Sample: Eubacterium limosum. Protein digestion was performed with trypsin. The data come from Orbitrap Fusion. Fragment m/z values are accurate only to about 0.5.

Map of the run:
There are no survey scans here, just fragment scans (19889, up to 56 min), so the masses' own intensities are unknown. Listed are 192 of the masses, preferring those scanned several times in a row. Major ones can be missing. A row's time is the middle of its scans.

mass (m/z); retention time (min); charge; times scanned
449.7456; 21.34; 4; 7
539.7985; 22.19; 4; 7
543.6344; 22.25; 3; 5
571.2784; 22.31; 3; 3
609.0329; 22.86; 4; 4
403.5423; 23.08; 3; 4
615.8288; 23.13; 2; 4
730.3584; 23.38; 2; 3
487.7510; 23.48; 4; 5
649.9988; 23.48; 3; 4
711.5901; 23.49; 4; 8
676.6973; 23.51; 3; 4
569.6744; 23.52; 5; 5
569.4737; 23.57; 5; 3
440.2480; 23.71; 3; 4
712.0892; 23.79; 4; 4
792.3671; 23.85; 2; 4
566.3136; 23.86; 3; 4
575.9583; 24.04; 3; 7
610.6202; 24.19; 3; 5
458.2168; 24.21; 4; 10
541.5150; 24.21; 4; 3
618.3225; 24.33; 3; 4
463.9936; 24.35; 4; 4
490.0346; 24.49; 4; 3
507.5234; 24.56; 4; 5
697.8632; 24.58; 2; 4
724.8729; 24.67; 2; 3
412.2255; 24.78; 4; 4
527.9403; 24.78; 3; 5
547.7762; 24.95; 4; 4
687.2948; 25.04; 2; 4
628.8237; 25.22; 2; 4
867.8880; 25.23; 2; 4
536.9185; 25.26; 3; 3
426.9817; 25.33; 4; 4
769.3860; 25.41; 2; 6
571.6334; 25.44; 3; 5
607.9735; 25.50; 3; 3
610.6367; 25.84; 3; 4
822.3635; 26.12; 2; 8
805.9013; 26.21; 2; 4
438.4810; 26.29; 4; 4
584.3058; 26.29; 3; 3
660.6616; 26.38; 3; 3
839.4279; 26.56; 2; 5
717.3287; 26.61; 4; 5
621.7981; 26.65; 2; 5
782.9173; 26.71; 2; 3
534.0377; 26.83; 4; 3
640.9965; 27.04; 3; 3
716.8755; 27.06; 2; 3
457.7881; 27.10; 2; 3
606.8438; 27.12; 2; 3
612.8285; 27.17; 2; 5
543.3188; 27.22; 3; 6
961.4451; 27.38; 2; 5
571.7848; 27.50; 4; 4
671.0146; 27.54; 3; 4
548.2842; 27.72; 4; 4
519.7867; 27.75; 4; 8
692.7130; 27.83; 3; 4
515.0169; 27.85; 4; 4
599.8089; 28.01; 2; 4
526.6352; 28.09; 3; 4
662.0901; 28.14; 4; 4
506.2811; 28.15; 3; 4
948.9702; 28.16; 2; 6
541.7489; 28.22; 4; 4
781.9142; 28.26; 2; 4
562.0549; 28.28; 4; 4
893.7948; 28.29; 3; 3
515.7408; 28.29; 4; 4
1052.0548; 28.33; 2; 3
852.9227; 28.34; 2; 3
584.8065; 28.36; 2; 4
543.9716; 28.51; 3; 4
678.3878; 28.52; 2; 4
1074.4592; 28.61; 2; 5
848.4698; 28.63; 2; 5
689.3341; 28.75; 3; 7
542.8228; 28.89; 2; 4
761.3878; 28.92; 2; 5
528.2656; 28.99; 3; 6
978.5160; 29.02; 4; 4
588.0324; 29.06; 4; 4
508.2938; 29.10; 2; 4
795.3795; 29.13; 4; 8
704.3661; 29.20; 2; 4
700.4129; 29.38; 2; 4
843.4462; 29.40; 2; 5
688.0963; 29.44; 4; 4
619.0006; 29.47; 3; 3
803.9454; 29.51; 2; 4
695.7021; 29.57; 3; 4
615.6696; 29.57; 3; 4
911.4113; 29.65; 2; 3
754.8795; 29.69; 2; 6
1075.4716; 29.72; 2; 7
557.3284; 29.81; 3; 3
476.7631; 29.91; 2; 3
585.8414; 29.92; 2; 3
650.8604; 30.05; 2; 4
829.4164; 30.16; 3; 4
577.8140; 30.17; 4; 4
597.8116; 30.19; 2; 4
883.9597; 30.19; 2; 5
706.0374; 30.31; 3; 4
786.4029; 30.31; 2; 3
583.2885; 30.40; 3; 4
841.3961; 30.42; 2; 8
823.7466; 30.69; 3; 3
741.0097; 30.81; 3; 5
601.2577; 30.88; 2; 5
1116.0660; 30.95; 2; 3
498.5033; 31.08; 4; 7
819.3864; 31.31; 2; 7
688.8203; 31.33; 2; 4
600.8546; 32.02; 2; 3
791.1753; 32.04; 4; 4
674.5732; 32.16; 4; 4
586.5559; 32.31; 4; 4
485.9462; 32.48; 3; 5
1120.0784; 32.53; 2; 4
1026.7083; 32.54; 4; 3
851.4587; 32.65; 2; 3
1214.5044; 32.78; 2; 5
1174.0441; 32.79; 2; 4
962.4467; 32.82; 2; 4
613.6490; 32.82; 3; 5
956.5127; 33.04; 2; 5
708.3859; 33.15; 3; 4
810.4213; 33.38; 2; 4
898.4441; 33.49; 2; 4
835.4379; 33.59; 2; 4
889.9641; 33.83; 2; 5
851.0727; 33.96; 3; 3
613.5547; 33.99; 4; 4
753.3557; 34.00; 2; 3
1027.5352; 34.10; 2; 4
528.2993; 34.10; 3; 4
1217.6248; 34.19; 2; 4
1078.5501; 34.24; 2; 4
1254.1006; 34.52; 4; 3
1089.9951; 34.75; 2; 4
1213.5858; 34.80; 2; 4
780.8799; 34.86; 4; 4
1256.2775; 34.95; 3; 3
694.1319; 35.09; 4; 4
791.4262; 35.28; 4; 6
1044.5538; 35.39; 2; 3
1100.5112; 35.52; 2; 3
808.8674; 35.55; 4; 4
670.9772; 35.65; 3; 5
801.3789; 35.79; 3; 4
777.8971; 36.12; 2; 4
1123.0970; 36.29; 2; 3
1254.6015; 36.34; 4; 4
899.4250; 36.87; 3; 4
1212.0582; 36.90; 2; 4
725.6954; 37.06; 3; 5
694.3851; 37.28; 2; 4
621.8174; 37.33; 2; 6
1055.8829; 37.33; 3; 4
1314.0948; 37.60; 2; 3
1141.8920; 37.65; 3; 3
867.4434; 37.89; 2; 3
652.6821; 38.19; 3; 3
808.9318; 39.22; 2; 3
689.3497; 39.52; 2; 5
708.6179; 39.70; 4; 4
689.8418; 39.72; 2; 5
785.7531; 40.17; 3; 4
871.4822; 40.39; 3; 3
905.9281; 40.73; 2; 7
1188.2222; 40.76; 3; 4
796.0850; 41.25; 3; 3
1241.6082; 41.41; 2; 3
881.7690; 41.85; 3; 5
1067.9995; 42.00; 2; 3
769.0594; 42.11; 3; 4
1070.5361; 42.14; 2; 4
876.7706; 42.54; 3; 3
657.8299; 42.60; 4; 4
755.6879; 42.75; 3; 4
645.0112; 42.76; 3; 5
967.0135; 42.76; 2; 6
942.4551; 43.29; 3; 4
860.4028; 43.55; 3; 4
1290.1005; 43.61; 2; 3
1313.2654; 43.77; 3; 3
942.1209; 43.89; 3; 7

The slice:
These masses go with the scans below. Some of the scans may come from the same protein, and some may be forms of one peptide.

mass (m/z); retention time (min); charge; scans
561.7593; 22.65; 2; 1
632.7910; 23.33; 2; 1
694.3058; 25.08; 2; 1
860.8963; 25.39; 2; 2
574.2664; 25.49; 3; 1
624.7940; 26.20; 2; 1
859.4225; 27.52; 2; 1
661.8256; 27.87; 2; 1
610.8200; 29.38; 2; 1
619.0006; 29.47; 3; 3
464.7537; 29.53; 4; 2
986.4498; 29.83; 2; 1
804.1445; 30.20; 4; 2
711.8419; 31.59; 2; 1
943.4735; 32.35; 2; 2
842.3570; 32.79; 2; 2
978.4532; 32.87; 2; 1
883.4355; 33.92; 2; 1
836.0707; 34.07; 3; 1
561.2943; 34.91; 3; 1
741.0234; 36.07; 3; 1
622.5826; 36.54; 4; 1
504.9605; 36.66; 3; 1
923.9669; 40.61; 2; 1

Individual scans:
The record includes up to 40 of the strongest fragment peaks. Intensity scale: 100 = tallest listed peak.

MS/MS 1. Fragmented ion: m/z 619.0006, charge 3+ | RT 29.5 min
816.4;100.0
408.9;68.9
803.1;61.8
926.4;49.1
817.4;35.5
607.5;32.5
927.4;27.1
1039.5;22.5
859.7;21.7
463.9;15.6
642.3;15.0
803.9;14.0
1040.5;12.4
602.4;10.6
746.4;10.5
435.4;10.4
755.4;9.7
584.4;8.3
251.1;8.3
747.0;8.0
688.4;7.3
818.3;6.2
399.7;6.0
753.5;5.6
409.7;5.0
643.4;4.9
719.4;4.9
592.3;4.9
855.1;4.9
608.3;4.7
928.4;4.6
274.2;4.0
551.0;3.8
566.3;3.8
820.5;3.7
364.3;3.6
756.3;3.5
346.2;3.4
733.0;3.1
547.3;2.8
Best hit: HLIYDIGGGIPGDRPFK (confidence 0.99)
Protein: NADH dehydrogenase (B2M23_16040, A0AAC9W4I4)
Labelled peaks: 547.3 (y4), 274.2 (y4(2+)), 719.4 (y6), 816.4 (y7), 408.9 (y7(2+)), 551.0 (y11(2+)), 607.5 (y12(2+)), 746.4 (y14(2+)), 803.1 (y15(2+)), 859.7 (y16(2+)), 251.1 (b2), 364.3 (b3), 642.3 (b5), 755.4 (b6), 435.4 (b8(2+)), 926.4 (b9), 463.9 (b9(2+)), 1039.5 (b10), 733.0 (b14(2+)), 855.1 (b16(2+)), 346.2 (b3-H2O), 643.4 (b5 isotope), 756.3 (b6 isotope), 817.4 (y7 isotope), 927.4 (b9 isotope), 1040.5 (b10 isotope)

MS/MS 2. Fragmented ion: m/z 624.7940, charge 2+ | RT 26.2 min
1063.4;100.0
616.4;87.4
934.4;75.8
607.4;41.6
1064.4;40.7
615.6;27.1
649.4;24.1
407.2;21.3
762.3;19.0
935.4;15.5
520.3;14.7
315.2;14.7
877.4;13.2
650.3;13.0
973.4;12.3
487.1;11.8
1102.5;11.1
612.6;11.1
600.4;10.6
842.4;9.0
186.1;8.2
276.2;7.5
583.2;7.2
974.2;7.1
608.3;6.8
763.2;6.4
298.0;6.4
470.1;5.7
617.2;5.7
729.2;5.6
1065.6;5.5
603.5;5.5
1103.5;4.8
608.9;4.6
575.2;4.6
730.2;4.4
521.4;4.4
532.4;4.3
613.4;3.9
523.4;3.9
Best hit: GQEGDIELMEK (confidence 0.99)
Protein: NADH dehydrogenase (B2M23_16040, A0AAC9W4I4)
Labelled peaks: 276.2 (y2), 407.2 (y3), 520.3 (y4), 649.4 (y5), 762.3 (y6), 877.4 (y7), 934.4 (y8), 1063.4 (y9), 532.4 (y9(2+)), 186.1 (b2), 315.2 (b3), 487.1 (b5), 600.4 (b6), 729.2 (b7), 842.4 (b8), 973.4 (b9), 1102.5 (b10), 523.4 (y9-H2O(2+)), 298.0 (b3-NH3), 470.1 (b5-NH3), 583.2 (b6-NH3), 615.6 (precursor-H2O(2+)), 521.4 (y4 isotope), 650.3 (y5 isotope), 763.2 (y6 isotope), 935.4 (y8 isotope), 974.2 (b9 isotope), 1064.4 (y9 isotope), 1103.5 (b10 isotope)

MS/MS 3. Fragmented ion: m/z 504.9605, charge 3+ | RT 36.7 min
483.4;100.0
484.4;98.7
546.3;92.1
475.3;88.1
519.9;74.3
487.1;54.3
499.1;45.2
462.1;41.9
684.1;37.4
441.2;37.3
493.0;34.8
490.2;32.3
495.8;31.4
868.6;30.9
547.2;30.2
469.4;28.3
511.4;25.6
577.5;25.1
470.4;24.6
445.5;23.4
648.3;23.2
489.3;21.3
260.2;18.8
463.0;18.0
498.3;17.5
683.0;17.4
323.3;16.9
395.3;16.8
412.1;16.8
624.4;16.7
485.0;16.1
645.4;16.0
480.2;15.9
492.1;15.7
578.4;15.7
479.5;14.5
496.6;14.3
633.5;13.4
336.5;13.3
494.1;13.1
Best hit: INIAVLDEVASQIK (confidence 0.99)
Protein: Methionine aminopeptidase (map, A0ABT5UMD4)
Labelled peaks: 260.2 (y2), 475.3 (y4), 546.3 (y5), 645.4 (y6), 445.5 (y8(2+)), 511.4 (b5), 624.4 (b6), 868.6 (b8), 519.9 (b10(2+)), 684.1 (b13(2+)), 395.3 (b4-NH3), 323.3 (y6(2+) or b3-H2O), 499.1 (precursor-H2O(3+)), 547.2 (y5 isotope)

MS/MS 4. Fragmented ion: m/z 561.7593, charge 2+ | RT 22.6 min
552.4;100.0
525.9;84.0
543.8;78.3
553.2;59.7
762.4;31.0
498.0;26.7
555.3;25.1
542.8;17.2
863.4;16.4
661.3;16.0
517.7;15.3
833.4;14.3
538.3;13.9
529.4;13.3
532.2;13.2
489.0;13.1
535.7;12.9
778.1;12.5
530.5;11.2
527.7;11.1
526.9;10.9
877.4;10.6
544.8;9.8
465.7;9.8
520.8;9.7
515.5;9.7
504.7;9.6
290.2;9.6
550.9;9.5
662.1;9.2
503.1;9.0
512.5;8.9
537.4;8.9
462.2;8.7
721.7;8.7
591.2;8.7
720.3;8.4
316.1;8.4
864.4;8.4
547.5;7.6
Best hit: AGMTTEEIDR (confidence 0.99)
Protein: a variant or close relative of Methionine aminopeptidase (map, A0ABT5UMD4)
Labelled peaks: 290.2 (y2), 532.2 (y4), 661.3 (y5), 762.4 (y6), 863.4 (y7), 462.2 (b5), 591.2 (b6), 720.3 (b7), 833.4 (b8), 552.4 (precursor-H2O(2+)), 864.4 (y7 isotope)

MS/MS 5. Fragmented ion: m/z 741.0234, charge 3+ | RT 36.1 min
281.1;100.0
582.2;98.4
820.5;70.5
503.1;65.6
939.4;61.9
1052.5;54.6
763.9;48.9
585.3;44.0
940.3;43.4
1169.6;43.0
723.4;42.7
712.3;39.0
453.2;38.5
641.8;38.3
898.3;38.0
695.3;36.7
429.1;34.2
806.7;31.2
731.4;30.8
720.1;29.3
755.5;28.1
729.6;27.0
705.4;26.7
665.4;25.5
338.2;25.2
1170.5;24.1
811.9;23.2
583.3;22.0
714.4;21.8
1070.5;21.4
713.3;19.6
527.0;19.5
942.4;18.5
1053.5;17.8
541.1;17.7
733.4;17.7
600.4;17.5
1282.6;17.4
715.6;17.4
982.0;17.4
Best hit: VIQEELGEGDVIDEIEDYR (confidence 0.99)
Protein: Lon protease (lon, A0AAC9QZ21)
Labelled peaks: 338.2 (y2), 453.2 (y3), 582.2 (y4), 695.3 (y5), 939.4 (y7), 1052.5 (y8), 755.5 (y13(2+)), 811.9 (y14(2+)), 712.3 (b6), 898.3 (b8), 1070.5 (b10), 1169.6 (b11), 585.3 (b11(2+)), 1282.6 (b12), 641.8 (b12(2+)), 763.9 (b14(2+)), 820.5 (b15(2+)), 942.4 (b17(2+)), 527.0 (y8(2+) or b10-H2O(2+)), 583.3 (y4 isotope), 713.3 (b6 isotope), 940.3 (y7 isotope), 1053.5 (y8 isotope), 1170.5 (b11 isotope)

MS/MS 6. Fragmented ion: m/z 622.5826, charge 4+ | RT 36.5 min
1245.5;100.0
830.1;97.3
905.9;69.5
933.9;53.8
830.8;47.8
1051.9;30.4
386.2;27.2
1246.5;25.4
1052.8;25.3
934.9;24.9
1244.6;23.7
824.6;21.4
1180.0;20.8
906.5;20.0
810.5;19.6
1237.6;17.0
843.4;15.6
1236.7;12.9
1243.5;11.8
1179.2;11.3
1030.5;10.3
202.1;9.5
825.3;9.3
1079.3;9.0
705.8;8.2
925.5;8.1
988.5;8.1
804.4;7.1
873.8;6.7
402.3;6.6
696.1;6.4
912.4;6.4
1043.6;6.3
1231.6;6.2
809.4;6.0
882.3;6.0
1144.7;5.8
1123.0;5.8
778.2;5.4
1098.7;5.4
Best hit: no peptide assigned

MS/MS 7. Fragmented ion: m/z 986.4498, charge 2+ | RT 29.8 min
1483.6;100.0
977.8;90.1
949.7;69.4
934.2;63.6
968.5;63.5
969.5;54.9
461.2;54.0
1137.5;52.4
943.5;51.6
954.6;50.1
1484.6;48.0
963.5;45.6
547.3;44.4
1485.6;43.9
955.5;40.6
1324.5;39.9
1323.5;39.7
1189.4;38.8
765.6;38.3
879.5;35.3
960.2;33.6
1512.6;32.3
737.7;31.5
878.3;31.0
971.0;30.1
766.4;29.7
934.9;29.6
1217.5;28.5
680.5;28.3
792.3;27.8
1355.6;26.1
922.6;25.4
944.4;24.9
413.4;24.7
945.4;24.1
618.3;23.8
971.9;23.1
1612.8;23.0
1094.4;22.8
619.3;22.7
Best hit: GGGAFVC[Carbamidomethyl]GESTALM[Oxidation]ASVEGR (confidence 0.99)
Protein: NADH dehydrogenase (B2M23_16040, A0AAC9W4I4)
Labelled peaks: 547.3 (y5), 618.3 (y6), 878.3 (y8), 1137.5 (y11), 1323.5 (y13), 1483.6 (y14), 792.3 (y15(2+)), 1094.4 (b12), 1512.6 (b16), 461.2 (a6), 977.8 (precursor-H2O(2+)), 1324.5 (y13 isotope), 1484.6 (y14 isotope)

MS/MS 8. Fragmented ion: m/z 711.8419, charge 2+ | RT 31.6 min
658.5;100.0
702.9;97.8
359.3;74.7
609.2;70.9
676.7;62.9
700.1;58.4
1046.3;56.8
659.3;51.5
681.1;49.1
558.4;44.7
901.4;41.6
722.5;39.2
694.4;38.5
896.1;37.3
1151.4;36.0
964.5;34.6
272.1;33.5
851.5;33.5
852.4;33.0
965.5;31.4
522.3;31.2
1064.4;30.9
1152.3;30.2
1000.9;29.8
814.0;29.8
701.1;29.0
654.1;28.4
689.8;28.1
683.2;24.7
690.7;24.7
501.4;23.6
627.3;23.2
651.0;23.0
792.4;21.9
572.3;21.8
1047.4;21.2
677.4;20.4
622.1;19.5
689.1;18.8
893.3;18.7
Best hit: DDDIIELSYSPR (confidence 0.99)
Protein: Uncharacterized protein (PTZ04_07360, A0ABT5UMB3)
Labelled peaks: 272.1 (y2), 359.3 (y3), 522.3 (y4), 609.2 (y5), 722.5 (y6), 851.5 (y7), 964.5 (y8), 572.3 (b5), 901.4 (b8), 1064.4 (b9), 1151.4 (b10), 683.2 (b6-H2O), 702.9 (precursor-H2O(2+)), 1152.3 (b10 isotope)

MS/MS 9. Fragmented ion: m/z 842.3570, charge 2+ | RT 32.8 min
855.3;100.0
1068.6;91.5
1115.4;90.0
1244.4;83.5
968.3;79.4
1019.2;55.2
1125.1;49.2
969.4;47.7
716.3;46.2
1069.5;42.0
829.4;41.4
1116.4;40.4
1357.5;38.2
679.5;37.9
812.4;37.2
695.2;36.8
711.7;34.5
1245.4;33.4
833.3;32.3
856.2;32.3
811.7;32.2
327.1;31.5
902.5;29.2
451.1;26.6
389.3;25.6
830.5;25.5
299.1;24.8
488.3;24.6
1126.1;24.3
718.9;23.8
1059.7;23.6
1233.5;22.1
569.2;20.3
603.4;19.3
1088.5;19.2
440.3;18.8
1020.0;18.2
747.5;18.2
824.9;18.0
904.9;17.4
Best hit: YYIEFLC[Carbamidomethyl]DESC[Carbamidomethyl]GK (confidence 0.99)
Protein: NADH dehydrogenase (B2M23_16040, A0AAC9W4I4)
Labelled peaks: 451.1 (y4), 695.2 (y6), 855.3 (y7), 968.3 (y8), 1115.4 (y9), 1244.4 (y10), 1357.5 (y11), 679.5 (y11(2+)), 327.1 (b2), 440.3 (b3), 569.2 (b4), 716.3 (b5), 829.4 (b6), 1233.5 (b9), 299.1 (a2), 833.3 (precursor-H2O(2+)), 830.5 (b6 isotope), 856.2 (y7 isotope), 969.4 (y8 isotope), 1116.4 (y9 isotope), 1245.4 (y10 isotope)

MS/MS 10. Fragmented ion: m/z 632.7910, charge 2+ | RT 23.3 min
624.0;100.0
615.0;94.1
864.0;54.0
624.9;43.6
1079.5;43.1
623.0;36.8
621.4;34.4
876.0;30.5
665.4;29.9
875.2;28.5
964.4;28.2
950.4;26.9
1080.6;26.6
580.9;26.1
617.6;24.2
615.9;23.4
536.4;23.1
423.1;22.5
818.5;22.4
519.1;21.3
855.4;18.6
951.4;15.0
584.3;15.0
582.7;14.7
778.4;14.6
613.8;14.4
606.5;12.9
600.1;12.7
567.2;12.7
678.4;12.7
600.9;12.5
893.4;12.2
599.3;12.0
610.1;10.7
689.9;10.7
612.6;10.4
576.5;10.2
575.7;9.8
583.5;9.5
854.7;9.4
Relative to scan 2, the neutral mass is about 15.99 Da heavier. Shared peaks include that scan's b6. Moved by the same mass: scan 2's y3 to 423.1, y4 to 536.4, y5 to 665.4, y6 to 778.4, y7 to 893.4.
Best hit: GQEGDIELM[Oxidation]EK (confidence 0.99)
Protein: NADH dehydrogenase (B2M23_16040, A0AAC9W4I4)
Labelled peaks: 423.1 (y3), 536.4 (y4), 665.4 (y5), 778.4 (y6), 893.4 (y7), 950.4 (y8), 1079.5 (y9), 600.1 (b6), 624.0 (precursor-H2O(2+)), 951.4 (y8 isotope), 1080.6 (y9 isotope)

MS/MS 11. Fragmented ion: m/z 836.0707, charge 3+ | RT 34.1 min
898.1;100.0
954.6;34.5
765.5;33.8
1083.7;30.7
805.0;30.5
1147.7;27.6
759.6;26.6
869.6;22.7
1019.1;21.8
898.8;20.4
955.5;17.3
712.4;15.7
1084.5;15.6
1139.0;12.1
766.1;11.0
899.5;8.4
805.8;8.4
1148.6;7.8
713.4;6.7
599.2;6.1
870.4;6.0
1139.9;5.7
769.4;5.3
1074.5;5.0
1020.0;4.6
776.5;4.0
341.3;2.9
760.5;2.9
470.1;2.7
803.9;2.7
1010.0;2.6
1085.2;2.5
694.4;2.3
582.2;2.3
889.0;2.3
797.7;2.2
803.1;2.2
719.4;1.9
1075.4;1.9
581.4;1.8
Compared with scan 5, this peptide measures about 285.14 Da heavier. Recurring here: that scan's b6. Moved by the same mass, divided by the ion's charge: that scan's y13(2+) to 898.1 (y15(2+) here), y14(2+) to 954.6 (y16(2+) here).
Best hit: VIQEELGEGDVIDEIEDYRER (confidence 0.90)
Protein: Lon protease (lon, A0AAC9QZ21)
Labelled peaks: 776.5 (y12(2+)), 805.0 (y13(2+)), 869.6 (y14(2+)), 898.1 (y15(2+)), 954.6 (y16(2+)), 1019.1 (y17(2+)), 1083.7 (y18(2+)), 1147.7 (y19(2+)), 765.5 (y19(3+)), 803.1 (y20(3+)), 341.3 (b3), 470.1 (b4), 599.2 (b5), 712.4 (b6), 769.4 (b7), 889.0 (y15-H2O(2+)), 1010.0 (y17-H2O(2+)), 1074.5 (y18-H2O(2+)), 582.2 (b5-NH3), 694.4 (b6-H2O), 1139.0 (y19-NH3(2+) or y19-H2O(2+)), 713.4 (b6 isotope)

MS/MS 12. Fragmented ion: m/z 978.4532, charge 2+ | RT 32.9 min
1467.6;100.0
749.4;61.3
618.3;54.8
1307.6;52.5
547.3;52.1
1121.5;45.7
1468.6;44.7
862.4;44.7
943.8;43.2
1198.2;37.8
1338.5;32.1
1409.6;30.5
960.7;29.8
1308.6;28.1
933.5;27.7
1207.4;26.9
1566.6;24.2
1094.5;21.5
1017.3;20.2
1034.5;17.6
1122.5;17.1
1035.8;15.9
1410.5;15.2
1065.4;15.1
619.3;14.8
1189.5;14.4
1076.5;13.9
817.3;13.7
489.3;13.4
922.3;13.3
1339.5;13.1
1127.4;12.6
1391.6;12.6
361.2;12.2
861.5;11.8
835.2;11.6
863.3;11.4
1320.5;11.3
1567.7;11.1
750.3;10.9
Against scan 7, the neutral mass is about 15.99 Da lighter. Recurring here: scan 7's b12, y5 and y6. Shifted by that mass: that scan's y8 to 862.4, y11 to 1121.5, y13 to 1307.6, y14 to 1467.6.
Best hit: GGGAFVC[Carbamidomethyl]GESTALMASVEGR (confidence 0.99)
Protein: NADH dehydrogenase (B2M23_16040, A0AAC9W4I4)
Labelled peaks: 361.2 (y3), 547.3 (y5), 618.3 (y6), 749.4 (y7), 862.4 (y8), 933.5 (y9), 1034.5 (y10), 1121.5 (y11), 1307.6 (y13), 1467.6 (y14), 1566.6 (y15), 489.3 (b6), 835.2 (b9), 922.3 (b10), 1094.5 (b12), 1207.4 (b13), 1338.5 (b14), 1409.6 (b15), 817.3 (b9-H2O), 1076.5 (b12-H2O), 1189.5 (b13-H2O), 1320.5 (b14-H2O), 1391.6 (b15-H2O), 619.3 (y6 isotope), 750.3 (y7 isotope), 863.3 (y8 isotope), 1122.5 (y11 isotope), 1308.6 (y13 isotope), 1339.5 (b14 isotope), 1410.5 (b15 isotope), 1468.6 (y14 isotope), 1567.7 (y15 isotope)

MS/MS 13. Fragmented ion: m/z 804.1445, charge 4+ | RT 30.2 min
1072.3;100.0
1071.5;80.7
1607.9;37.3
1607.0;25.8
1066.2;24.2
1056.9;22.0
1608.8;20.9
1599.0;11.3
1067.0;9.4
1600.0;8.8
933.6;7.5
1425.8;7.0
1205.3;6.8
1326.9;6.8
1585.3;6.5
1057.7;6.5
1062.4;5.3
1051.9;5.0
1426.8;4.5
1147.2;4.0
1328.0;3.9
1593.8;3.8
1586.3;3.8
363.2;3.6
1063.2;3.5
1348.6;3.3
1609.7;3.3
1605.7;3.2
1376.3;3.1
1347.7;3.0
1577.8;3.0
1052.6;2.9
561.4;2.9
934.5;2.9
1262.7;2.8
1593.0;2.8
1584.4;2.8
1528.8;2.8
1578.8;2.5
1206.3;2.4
Best hit: unidentified

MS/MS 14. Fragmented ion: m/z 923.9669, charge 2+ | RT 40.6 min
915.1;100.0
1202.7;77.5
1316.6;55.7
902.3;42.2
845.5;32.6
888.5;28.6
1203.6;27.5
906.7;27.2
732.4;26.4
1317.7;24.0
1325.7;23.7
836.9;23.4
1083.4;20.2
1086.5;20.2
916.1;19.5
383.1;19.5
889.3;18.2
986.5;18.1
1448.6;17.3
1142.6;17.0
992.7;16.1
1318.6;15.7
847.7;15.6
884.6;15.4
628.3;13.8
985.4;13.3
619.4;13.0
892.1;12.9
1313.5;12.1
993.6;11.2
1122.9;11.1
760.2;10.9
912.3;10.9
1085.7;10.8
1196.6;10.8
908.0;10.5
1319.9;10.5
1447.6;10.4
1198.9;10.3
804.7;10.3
Best hit: QAEAMNPLFLLDEIDK (confidence 0.99)
Protein: Lon protease (lon, A0AAC9QZ21)
Labelled peaks: 619.4 (y5), 732.4 (y6), 845.5 (y7), 992.7 (y8), 1202.7 (y10), 1316.6 (y11), 1447.6 (y12), 760.2 (y13(2+)), 383.1 (b4-NH3), 628.3 (b6-NH3), 985.4 (b9-NH3), 1325.7 (b12-H2O), 915.1 (precursor-H2O(2+)), 993.6 (y8 isotope), 1203.6 (y10 isotope), 1317.7 (y11 isotope)

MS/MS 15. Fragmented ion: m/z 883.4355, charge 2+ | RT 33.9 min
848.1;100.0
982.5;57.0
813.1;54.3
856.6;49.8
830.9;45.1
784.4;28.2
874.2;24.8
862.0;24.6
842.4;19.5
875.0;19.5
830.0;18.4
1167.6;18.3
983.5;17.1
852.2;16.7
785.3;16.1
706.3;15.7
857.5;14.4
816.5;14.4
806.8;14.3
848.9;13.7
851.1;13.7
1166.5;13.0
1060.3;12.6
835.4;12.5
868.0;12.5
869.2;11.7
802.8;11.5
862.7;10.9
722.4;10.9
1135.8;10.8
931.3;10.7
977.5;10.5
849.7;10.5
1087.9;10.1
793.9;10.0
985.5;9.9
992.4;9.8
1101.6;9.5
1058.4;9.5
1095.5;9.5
Best hit: AVDDAQAIFESLNSTGK (confidence 0.90)
Protein: DUF262 domain-containing protein (B2M23_14890, A0AAC9QVY6)
Labelled peaks: 706.3 (y7), 835.4 (y8), 982.5 (y9), 1095.5 (y10), 1166.5 (y11), 848.1 (y16(2+)), 784.4 (b8), 931.3 (b9), 1060.3 (b10), 874.2 (precursor-H2O(2+)), 785.3 (b8 isotope), 983.5 (y9 isotope)

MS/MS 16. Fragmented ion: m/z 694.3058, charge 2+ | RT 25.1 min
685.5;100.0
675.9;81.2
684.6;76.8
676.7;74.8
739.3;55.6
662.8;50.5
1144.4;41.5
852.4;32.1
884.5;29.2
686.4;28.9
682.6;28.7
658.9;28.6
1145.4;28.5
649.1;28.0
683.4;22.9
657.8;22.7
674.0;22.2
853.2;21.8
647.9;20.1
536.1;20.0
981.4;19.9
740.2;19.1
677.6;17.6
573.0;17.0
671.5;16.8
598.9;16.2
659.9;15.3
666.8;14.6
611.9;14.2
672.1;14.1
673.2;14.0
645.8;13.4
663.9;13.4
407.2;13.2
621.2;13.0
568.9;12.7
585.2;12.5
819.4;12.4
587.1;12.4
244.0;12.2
Best hit: NEYEIGDEQYK (confidence 0.99)
Protein: DUF262 domain-containing protein (B2M23_14890, A0AAC9QVY6)
Labelled peaks: 739.3 (y6), 852.4 (y7), 981.4 (y8), 1144.4 (y9), 244.0 (b2), 407.2 (b3), 536.1 (b4), 649.1 (b5), 685.5 (precursor-H2O(2+)), 740.2 (y6 isotope), 853.2 (y7 isotope), 1145.4 (y9 isotope)

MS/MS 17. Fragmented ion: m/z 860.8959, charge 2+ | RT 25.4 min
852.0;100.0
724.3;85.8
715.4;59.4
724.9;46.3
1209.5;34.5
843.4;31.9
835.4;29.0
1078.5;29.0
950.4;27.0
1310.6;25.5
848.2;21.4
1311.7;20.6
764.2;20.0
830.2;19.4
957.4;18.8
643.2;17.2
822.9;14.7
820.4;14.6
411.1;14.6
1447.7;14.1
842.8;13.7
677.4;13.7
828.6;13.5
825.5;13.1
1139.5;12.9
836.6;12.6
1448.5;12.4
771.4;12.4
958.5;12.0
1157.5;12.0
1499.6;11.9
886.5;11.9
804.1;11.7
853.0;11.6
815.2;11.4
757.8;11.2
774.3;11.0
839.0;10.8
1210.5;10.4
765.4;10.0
Best hit: IC[Carbamidomethyl]HTMQDASLC[Carbamidomethyl]SLGK (confidence 0.99)
Protein: NADH dehydrogenase (B2M23_16040, A0AAC9W4I4)
Labelled peaks: 677.4 (y6), 764.2 (y7), 835.4 (y8), 950.4 (y9), 1078.5 (y10), 1209.5 (y11), 1310.6 (y12), 1447.7 (y13), 724.3 (y13(2+)), 411.1 (b3), 643.2 (b5), 771.4 (b6), 886.5 (b7), 957.4 (b8), 1157.5 (b10), 715.4 (y13-H2O(2+)), 1139.5 (b10-H2O), 1499.6 (b13-H2O), 852.0 (precursor-H2O(2+)), 765.4 (y7 isotope), 958.5 (b8 isotope), 1210.5 (y11 isotope), 1311.7 (y12 isotope), 1448.5 (y13 isotope)

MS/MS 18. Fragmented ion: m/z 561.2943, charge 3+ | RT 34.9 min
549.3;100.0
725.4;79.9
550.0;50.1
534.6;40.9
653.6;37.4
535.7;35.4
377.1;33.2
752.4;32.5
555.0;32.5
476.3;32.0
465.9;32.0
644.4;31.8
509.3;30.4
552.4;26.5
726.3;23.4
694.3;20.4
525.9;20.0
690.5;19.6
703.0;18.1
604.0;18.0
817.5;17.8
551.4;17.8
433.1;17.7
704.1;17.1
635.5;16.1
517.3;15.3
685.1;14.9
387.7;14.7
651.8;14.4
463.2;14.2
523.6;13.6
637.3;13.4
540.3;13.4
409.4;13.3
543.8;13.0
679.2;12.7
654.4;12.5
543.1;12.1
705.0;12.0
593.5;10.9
Best hit: GGYVVDLLLDSSTSQK (confidence 0.99)
Protein: Cobalamin biosynthesis protein CobT VWA domain-containing protein (B2M23_06230, A0AAC9QT49)
Labelled peaks: 463.2 (y4), 637.3 (y6), 752.4 (y7), 433.1 (y8(2+)), 604.0 (y11(2+)), 653.6 (y12(2+)), 703.0 (y13(2+)), 377.1 (b4), 476.3 (b5), 817.5 (b8), 409.4 (b8(2+)), 465.9 (b9(2+)), 523.6 (b10(2+))

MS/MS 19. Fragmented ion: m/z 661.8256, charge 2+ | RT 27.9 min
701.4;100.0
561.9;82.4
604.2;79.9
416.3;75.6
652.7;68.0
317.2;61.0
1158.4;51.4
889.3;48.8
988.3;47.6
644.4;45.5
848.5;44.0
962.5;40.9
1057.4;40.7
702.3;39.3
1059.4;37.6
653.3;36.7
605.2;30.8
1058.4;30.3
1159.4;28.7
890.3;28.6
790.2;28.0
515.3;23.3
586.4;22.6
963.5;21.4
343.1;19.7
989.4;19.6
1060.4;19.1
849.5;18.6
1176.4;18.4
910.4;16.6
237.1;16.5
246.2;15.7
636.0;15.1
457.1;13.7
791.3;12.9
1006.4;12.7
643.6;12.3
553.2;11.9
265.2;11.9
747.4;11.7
Best hit: EAC[Carbamidomethyl]NFDAVVAVK (confidence 0.99)
Protein: NADH dehydrogenase (B2M23_16040, A0AAC9W4I4)
Labelled peaks: 246.2 (y2), 317.2 (y3), 416.3 (y4), 515.3 (y5), 586.4 (y6), 701.4 (y7), 848.5 (y8), 962.5 (y9), 561.9 (y10(2+)), 1006.4 (b9), 1176.4 (b11), 343.1 (b3-H2O), 457.1 (b4-H2O), 604.2 (b5-H2O), 790.2 (b7-H2O), 889.3 (b8-H2O), 652.7 (precursor-H2O(2+)), 605.2 (b5-H2O isotope), 702.3 (y7 isotope), 849.5 (y8 isotope), 963.5 (y9 isotope)

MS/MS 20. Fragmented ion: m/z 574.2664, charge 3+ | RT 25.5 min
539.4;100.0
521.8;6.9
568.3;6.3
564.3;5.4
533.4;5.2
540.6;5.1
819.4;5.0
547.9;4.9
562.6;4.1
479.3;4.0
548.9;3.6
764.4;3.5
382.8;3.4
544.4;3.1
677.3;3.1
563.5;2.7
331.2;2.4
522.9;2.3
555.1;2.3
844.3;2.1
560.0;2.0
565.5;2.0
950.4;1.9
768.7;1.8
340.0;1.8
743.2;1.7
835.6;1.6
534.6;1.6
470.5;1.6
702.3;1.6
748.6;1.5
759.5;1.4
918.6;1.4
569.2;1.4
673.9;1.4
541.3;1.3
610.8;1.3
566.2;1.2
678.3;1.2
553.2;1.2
Best hit: IC[Carbamidomethyl]HTMQDASLC[Carbamidomethyl]SLGK (confidence 0.99)
Protein: NADH dehydrogenase (B2M23_16040, A0AAC9W4I4)
Labelled peaks: 564.3 (y5), 677.3 (y6), 764.4 (y7), 382.8 (y7(2+)), 539.4 (y10(2+)), 479.3 (b8(2+)), 568.3 (precursor-H2O(3+)), 565.5 (y5 isotope), 678.3 (y6 isotope)

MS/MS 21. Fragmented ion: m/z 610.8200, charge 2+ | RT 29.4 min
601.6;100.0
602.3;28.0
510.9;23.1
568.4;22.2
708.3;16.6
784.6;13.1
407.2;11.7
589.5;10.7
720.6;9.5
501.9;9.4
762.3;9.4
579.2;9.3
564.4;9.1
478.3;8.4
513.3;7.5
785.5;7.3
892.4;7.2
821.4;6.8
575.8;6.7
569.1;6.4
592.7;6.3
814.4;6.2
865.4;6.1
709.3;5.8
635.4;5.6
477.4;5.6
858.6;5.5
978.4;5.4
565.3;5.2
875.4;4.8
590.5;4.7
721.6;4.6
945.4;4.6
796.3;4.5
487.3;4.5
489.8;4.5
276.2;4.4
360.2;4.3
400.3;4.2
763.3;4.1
Best hit: SIQALETAMTR (confidence 0.99)
Protein: Lon protease (lon, A0AAC9QZ21)
Labelled peaks: 276.2 (y2), 407.2 (y3), 478.3 (y4), 579.2 (y5), 708.3 (y6), 821.4 (y7), 892.4 (y8), 510.9 (y9(2+)), 400.3 (b4), 513.3 (b5), 814.4 (b8), 945.4 (b9), 875.4 (y8-NH3), 501.9 (y9-H2O(2+)), 796.3 (b8-H2O), 601.6 (precursor-H2O(2+)), 709.3 (y6 isotope)

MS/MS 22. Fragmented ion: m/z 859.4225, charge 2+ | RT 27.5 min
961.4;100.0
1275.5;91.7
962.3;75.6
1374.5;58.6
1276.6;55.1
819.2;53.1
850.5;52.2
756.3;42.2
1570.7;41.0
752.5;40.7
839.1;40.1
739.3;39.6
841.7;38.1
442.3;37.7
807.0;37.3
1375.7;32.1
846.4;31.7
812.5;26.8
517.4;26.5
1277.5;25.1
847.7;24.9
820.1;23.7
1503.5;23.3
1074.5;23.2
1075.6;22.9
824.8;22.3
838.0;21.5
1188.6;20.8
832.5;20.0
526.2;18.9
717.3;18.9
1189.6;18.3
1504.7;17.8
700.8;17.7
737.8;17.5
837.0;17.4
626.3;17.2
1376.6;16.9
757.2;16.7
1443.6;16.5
Best hit: none found

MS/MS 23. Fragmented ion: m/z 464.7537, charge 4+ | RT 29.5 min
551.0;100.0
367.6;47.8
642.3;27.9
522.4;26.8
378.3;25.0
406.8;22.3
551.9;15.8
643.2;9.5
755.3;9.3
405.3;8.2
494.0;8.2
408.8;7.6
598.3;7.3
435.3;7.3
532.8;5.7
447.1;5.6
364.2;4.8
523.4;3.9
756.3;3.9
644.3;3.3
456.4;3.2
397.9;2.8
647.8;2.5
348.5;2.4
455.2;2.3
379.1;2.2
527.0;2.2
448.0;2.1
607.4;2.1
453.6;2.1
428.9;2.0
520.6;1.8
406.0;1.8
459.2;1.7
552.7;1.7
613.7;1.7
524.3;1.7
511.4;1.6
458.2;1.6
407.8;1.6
Best hit: HLIYDIGGGIPGDRPFK selected as M+1 (confidence 0.90)
Protein: NADH dehydrogenase (B2M23_16040, A0AAC9W4I4)
Labelled peaks: 494.0 (y9(2+)), 522.4 (y10(2+)), 551.0 (y11(2+)), 367.6 (y11(3+)), 607.4 (y12(2+)), 405.3 (y12(3+)), 364.2 (b3), 642.3 (b5), 755.3 (b6), 378.3 (b6(2+)), 406.8 (b7(2+)), 435.3 (b8(2+)), 643.2 (b5 isotope), 756.3 (b6 isotope)

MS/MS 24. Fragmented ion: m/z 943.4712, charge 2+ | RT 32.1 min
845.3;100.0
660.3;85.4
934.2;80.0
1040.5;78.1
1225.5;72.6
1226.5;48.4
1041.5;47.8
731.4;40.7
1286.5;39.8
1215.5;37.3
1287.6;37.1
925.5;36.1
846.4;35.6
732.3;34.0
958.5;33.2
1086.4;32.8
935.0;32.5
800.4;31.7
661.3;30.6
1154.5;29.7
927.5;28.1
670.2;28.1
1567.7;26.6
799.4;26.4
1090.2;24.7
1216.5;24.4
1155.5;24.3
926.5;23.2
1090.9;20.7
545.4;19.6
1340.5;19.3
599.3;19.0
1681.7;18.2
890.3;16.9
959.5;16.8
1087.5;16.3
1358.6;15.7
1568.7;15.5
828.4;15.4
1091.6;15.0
Best hit: unassigned

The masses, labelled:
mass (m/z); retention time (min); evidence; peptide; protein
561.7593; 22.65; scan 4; AGMTTEEIDR; a variant or close relative of map
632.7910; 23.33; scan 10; GQEGDIELM[Oxidation]EK; NADH dehydrogenase (A0AAC9W4I4)
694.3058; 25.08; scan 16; NEYEIGDEQYK; DUF262 domain-containing protein (A0AAC9QVY6)
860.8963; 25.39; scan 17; IC[Carbamidomethyl]HTMQDASLC[Carbamidomethyl]SLGK; NADH dehydrogenase (A0AAC9W4I4)
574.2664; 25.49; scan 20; IC[Carbamidomethyl]HTMQDASLC[Carbamidomethyl]SLGK; NADH dehydrogenase (A0AAC9W4I4)
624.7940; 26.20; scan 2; GQEGDIELMEK; NADH dehydrogenase (A0AAC9W4I4)
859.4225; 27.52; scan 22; unlabelled; -
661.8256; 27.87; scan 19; EAC[Carbamidomethyl]NFDAVVAVK; NADH dehydrogenase (A0AAC9W4I4)
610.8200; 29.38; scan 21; SIQALETAMTR; lon
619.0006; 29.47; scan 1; HLIYDIGGGIPGDRPFK; NADH dehydrogenase (A0AAC9W4I4)
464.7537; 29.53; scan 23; HLIYDIGGGIPGDRPFK selected as M+1; NADH dehydrogenase (A0AAC9W4I4)
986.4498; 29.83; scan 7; GGGAFVC[Carbamidomethyl]GESTALM[Oxidation]ASVEGR; NADH dehydrogenase (A0AAC9W4I4)
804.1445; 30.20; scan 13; unlabelled; -
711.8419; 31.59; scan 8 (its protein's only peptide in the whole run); DDDIIELSYSPR; Uncharacterized protein (A0ABT5UMB3) (rests on one peptide)
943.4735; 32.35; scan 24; unlabelled; -
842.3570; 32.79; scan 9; YYIEFLC[Carbamidomethyl]DESC[Carbamidomethyl]GK; NADH dehydrogenase (A0AAC9W4I4)
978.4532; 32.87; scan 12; GGGAFVC[Carbamidomethyl]GESTALMASVEGR; NADH dehydrogenase (A0AAC9W4I4)
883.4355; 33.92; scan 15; AVDDAQAIFESLNSTGK; DUF262 domain-containing protein (A0AAC9QVY6)
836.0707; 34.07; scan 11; VIQEELGEGDVIDEIEDYRER; lon
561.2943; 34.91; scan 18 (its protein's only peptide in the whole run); GGYVVDLLLDSSTSQK; Cobalamin biosynthesis protein CobT VWA domain-containing protein (A0AAC9QT49) (rests on one peptide)
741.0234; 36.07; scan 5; VIQEELGEGDVIDEIEDYR; lon
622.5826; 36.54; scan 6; unlabelled; -
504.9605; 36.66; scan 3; INIAVLDEVASQIK; map
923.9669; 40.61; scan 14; QAEAMNPLFLLDEIDK; lon

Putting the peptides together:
- Scans 1, 2, 7, 9, 10, 12, 17, 19, 20 and 23: 6 peptides of NADH dehydrogenase (B2M23_16040, A0AAC9W4I4). These scans cover residues 275-294, 373-389, 442-454, 477-502 and 584-595 of its 599 residues.
- Scans 3 and 4: 2 peptides of Methionine aminopeptidase (map, A0ABT5UMD4) or of its close relatives.
- Scans 5, 11, 14 and 21: 4 peptides of Lon protease (lon, A0AAC9QZ21). These scans cover residues 49-59, 249-269 and 424-439 of its 787 residues.
- Scans 15 and 16: 2 peptides of DUF262 domain-containing protein (B2M23_14890, A0AAC9QVY6). These scans cover residues 116-126 and 192-208 of its 688 residues.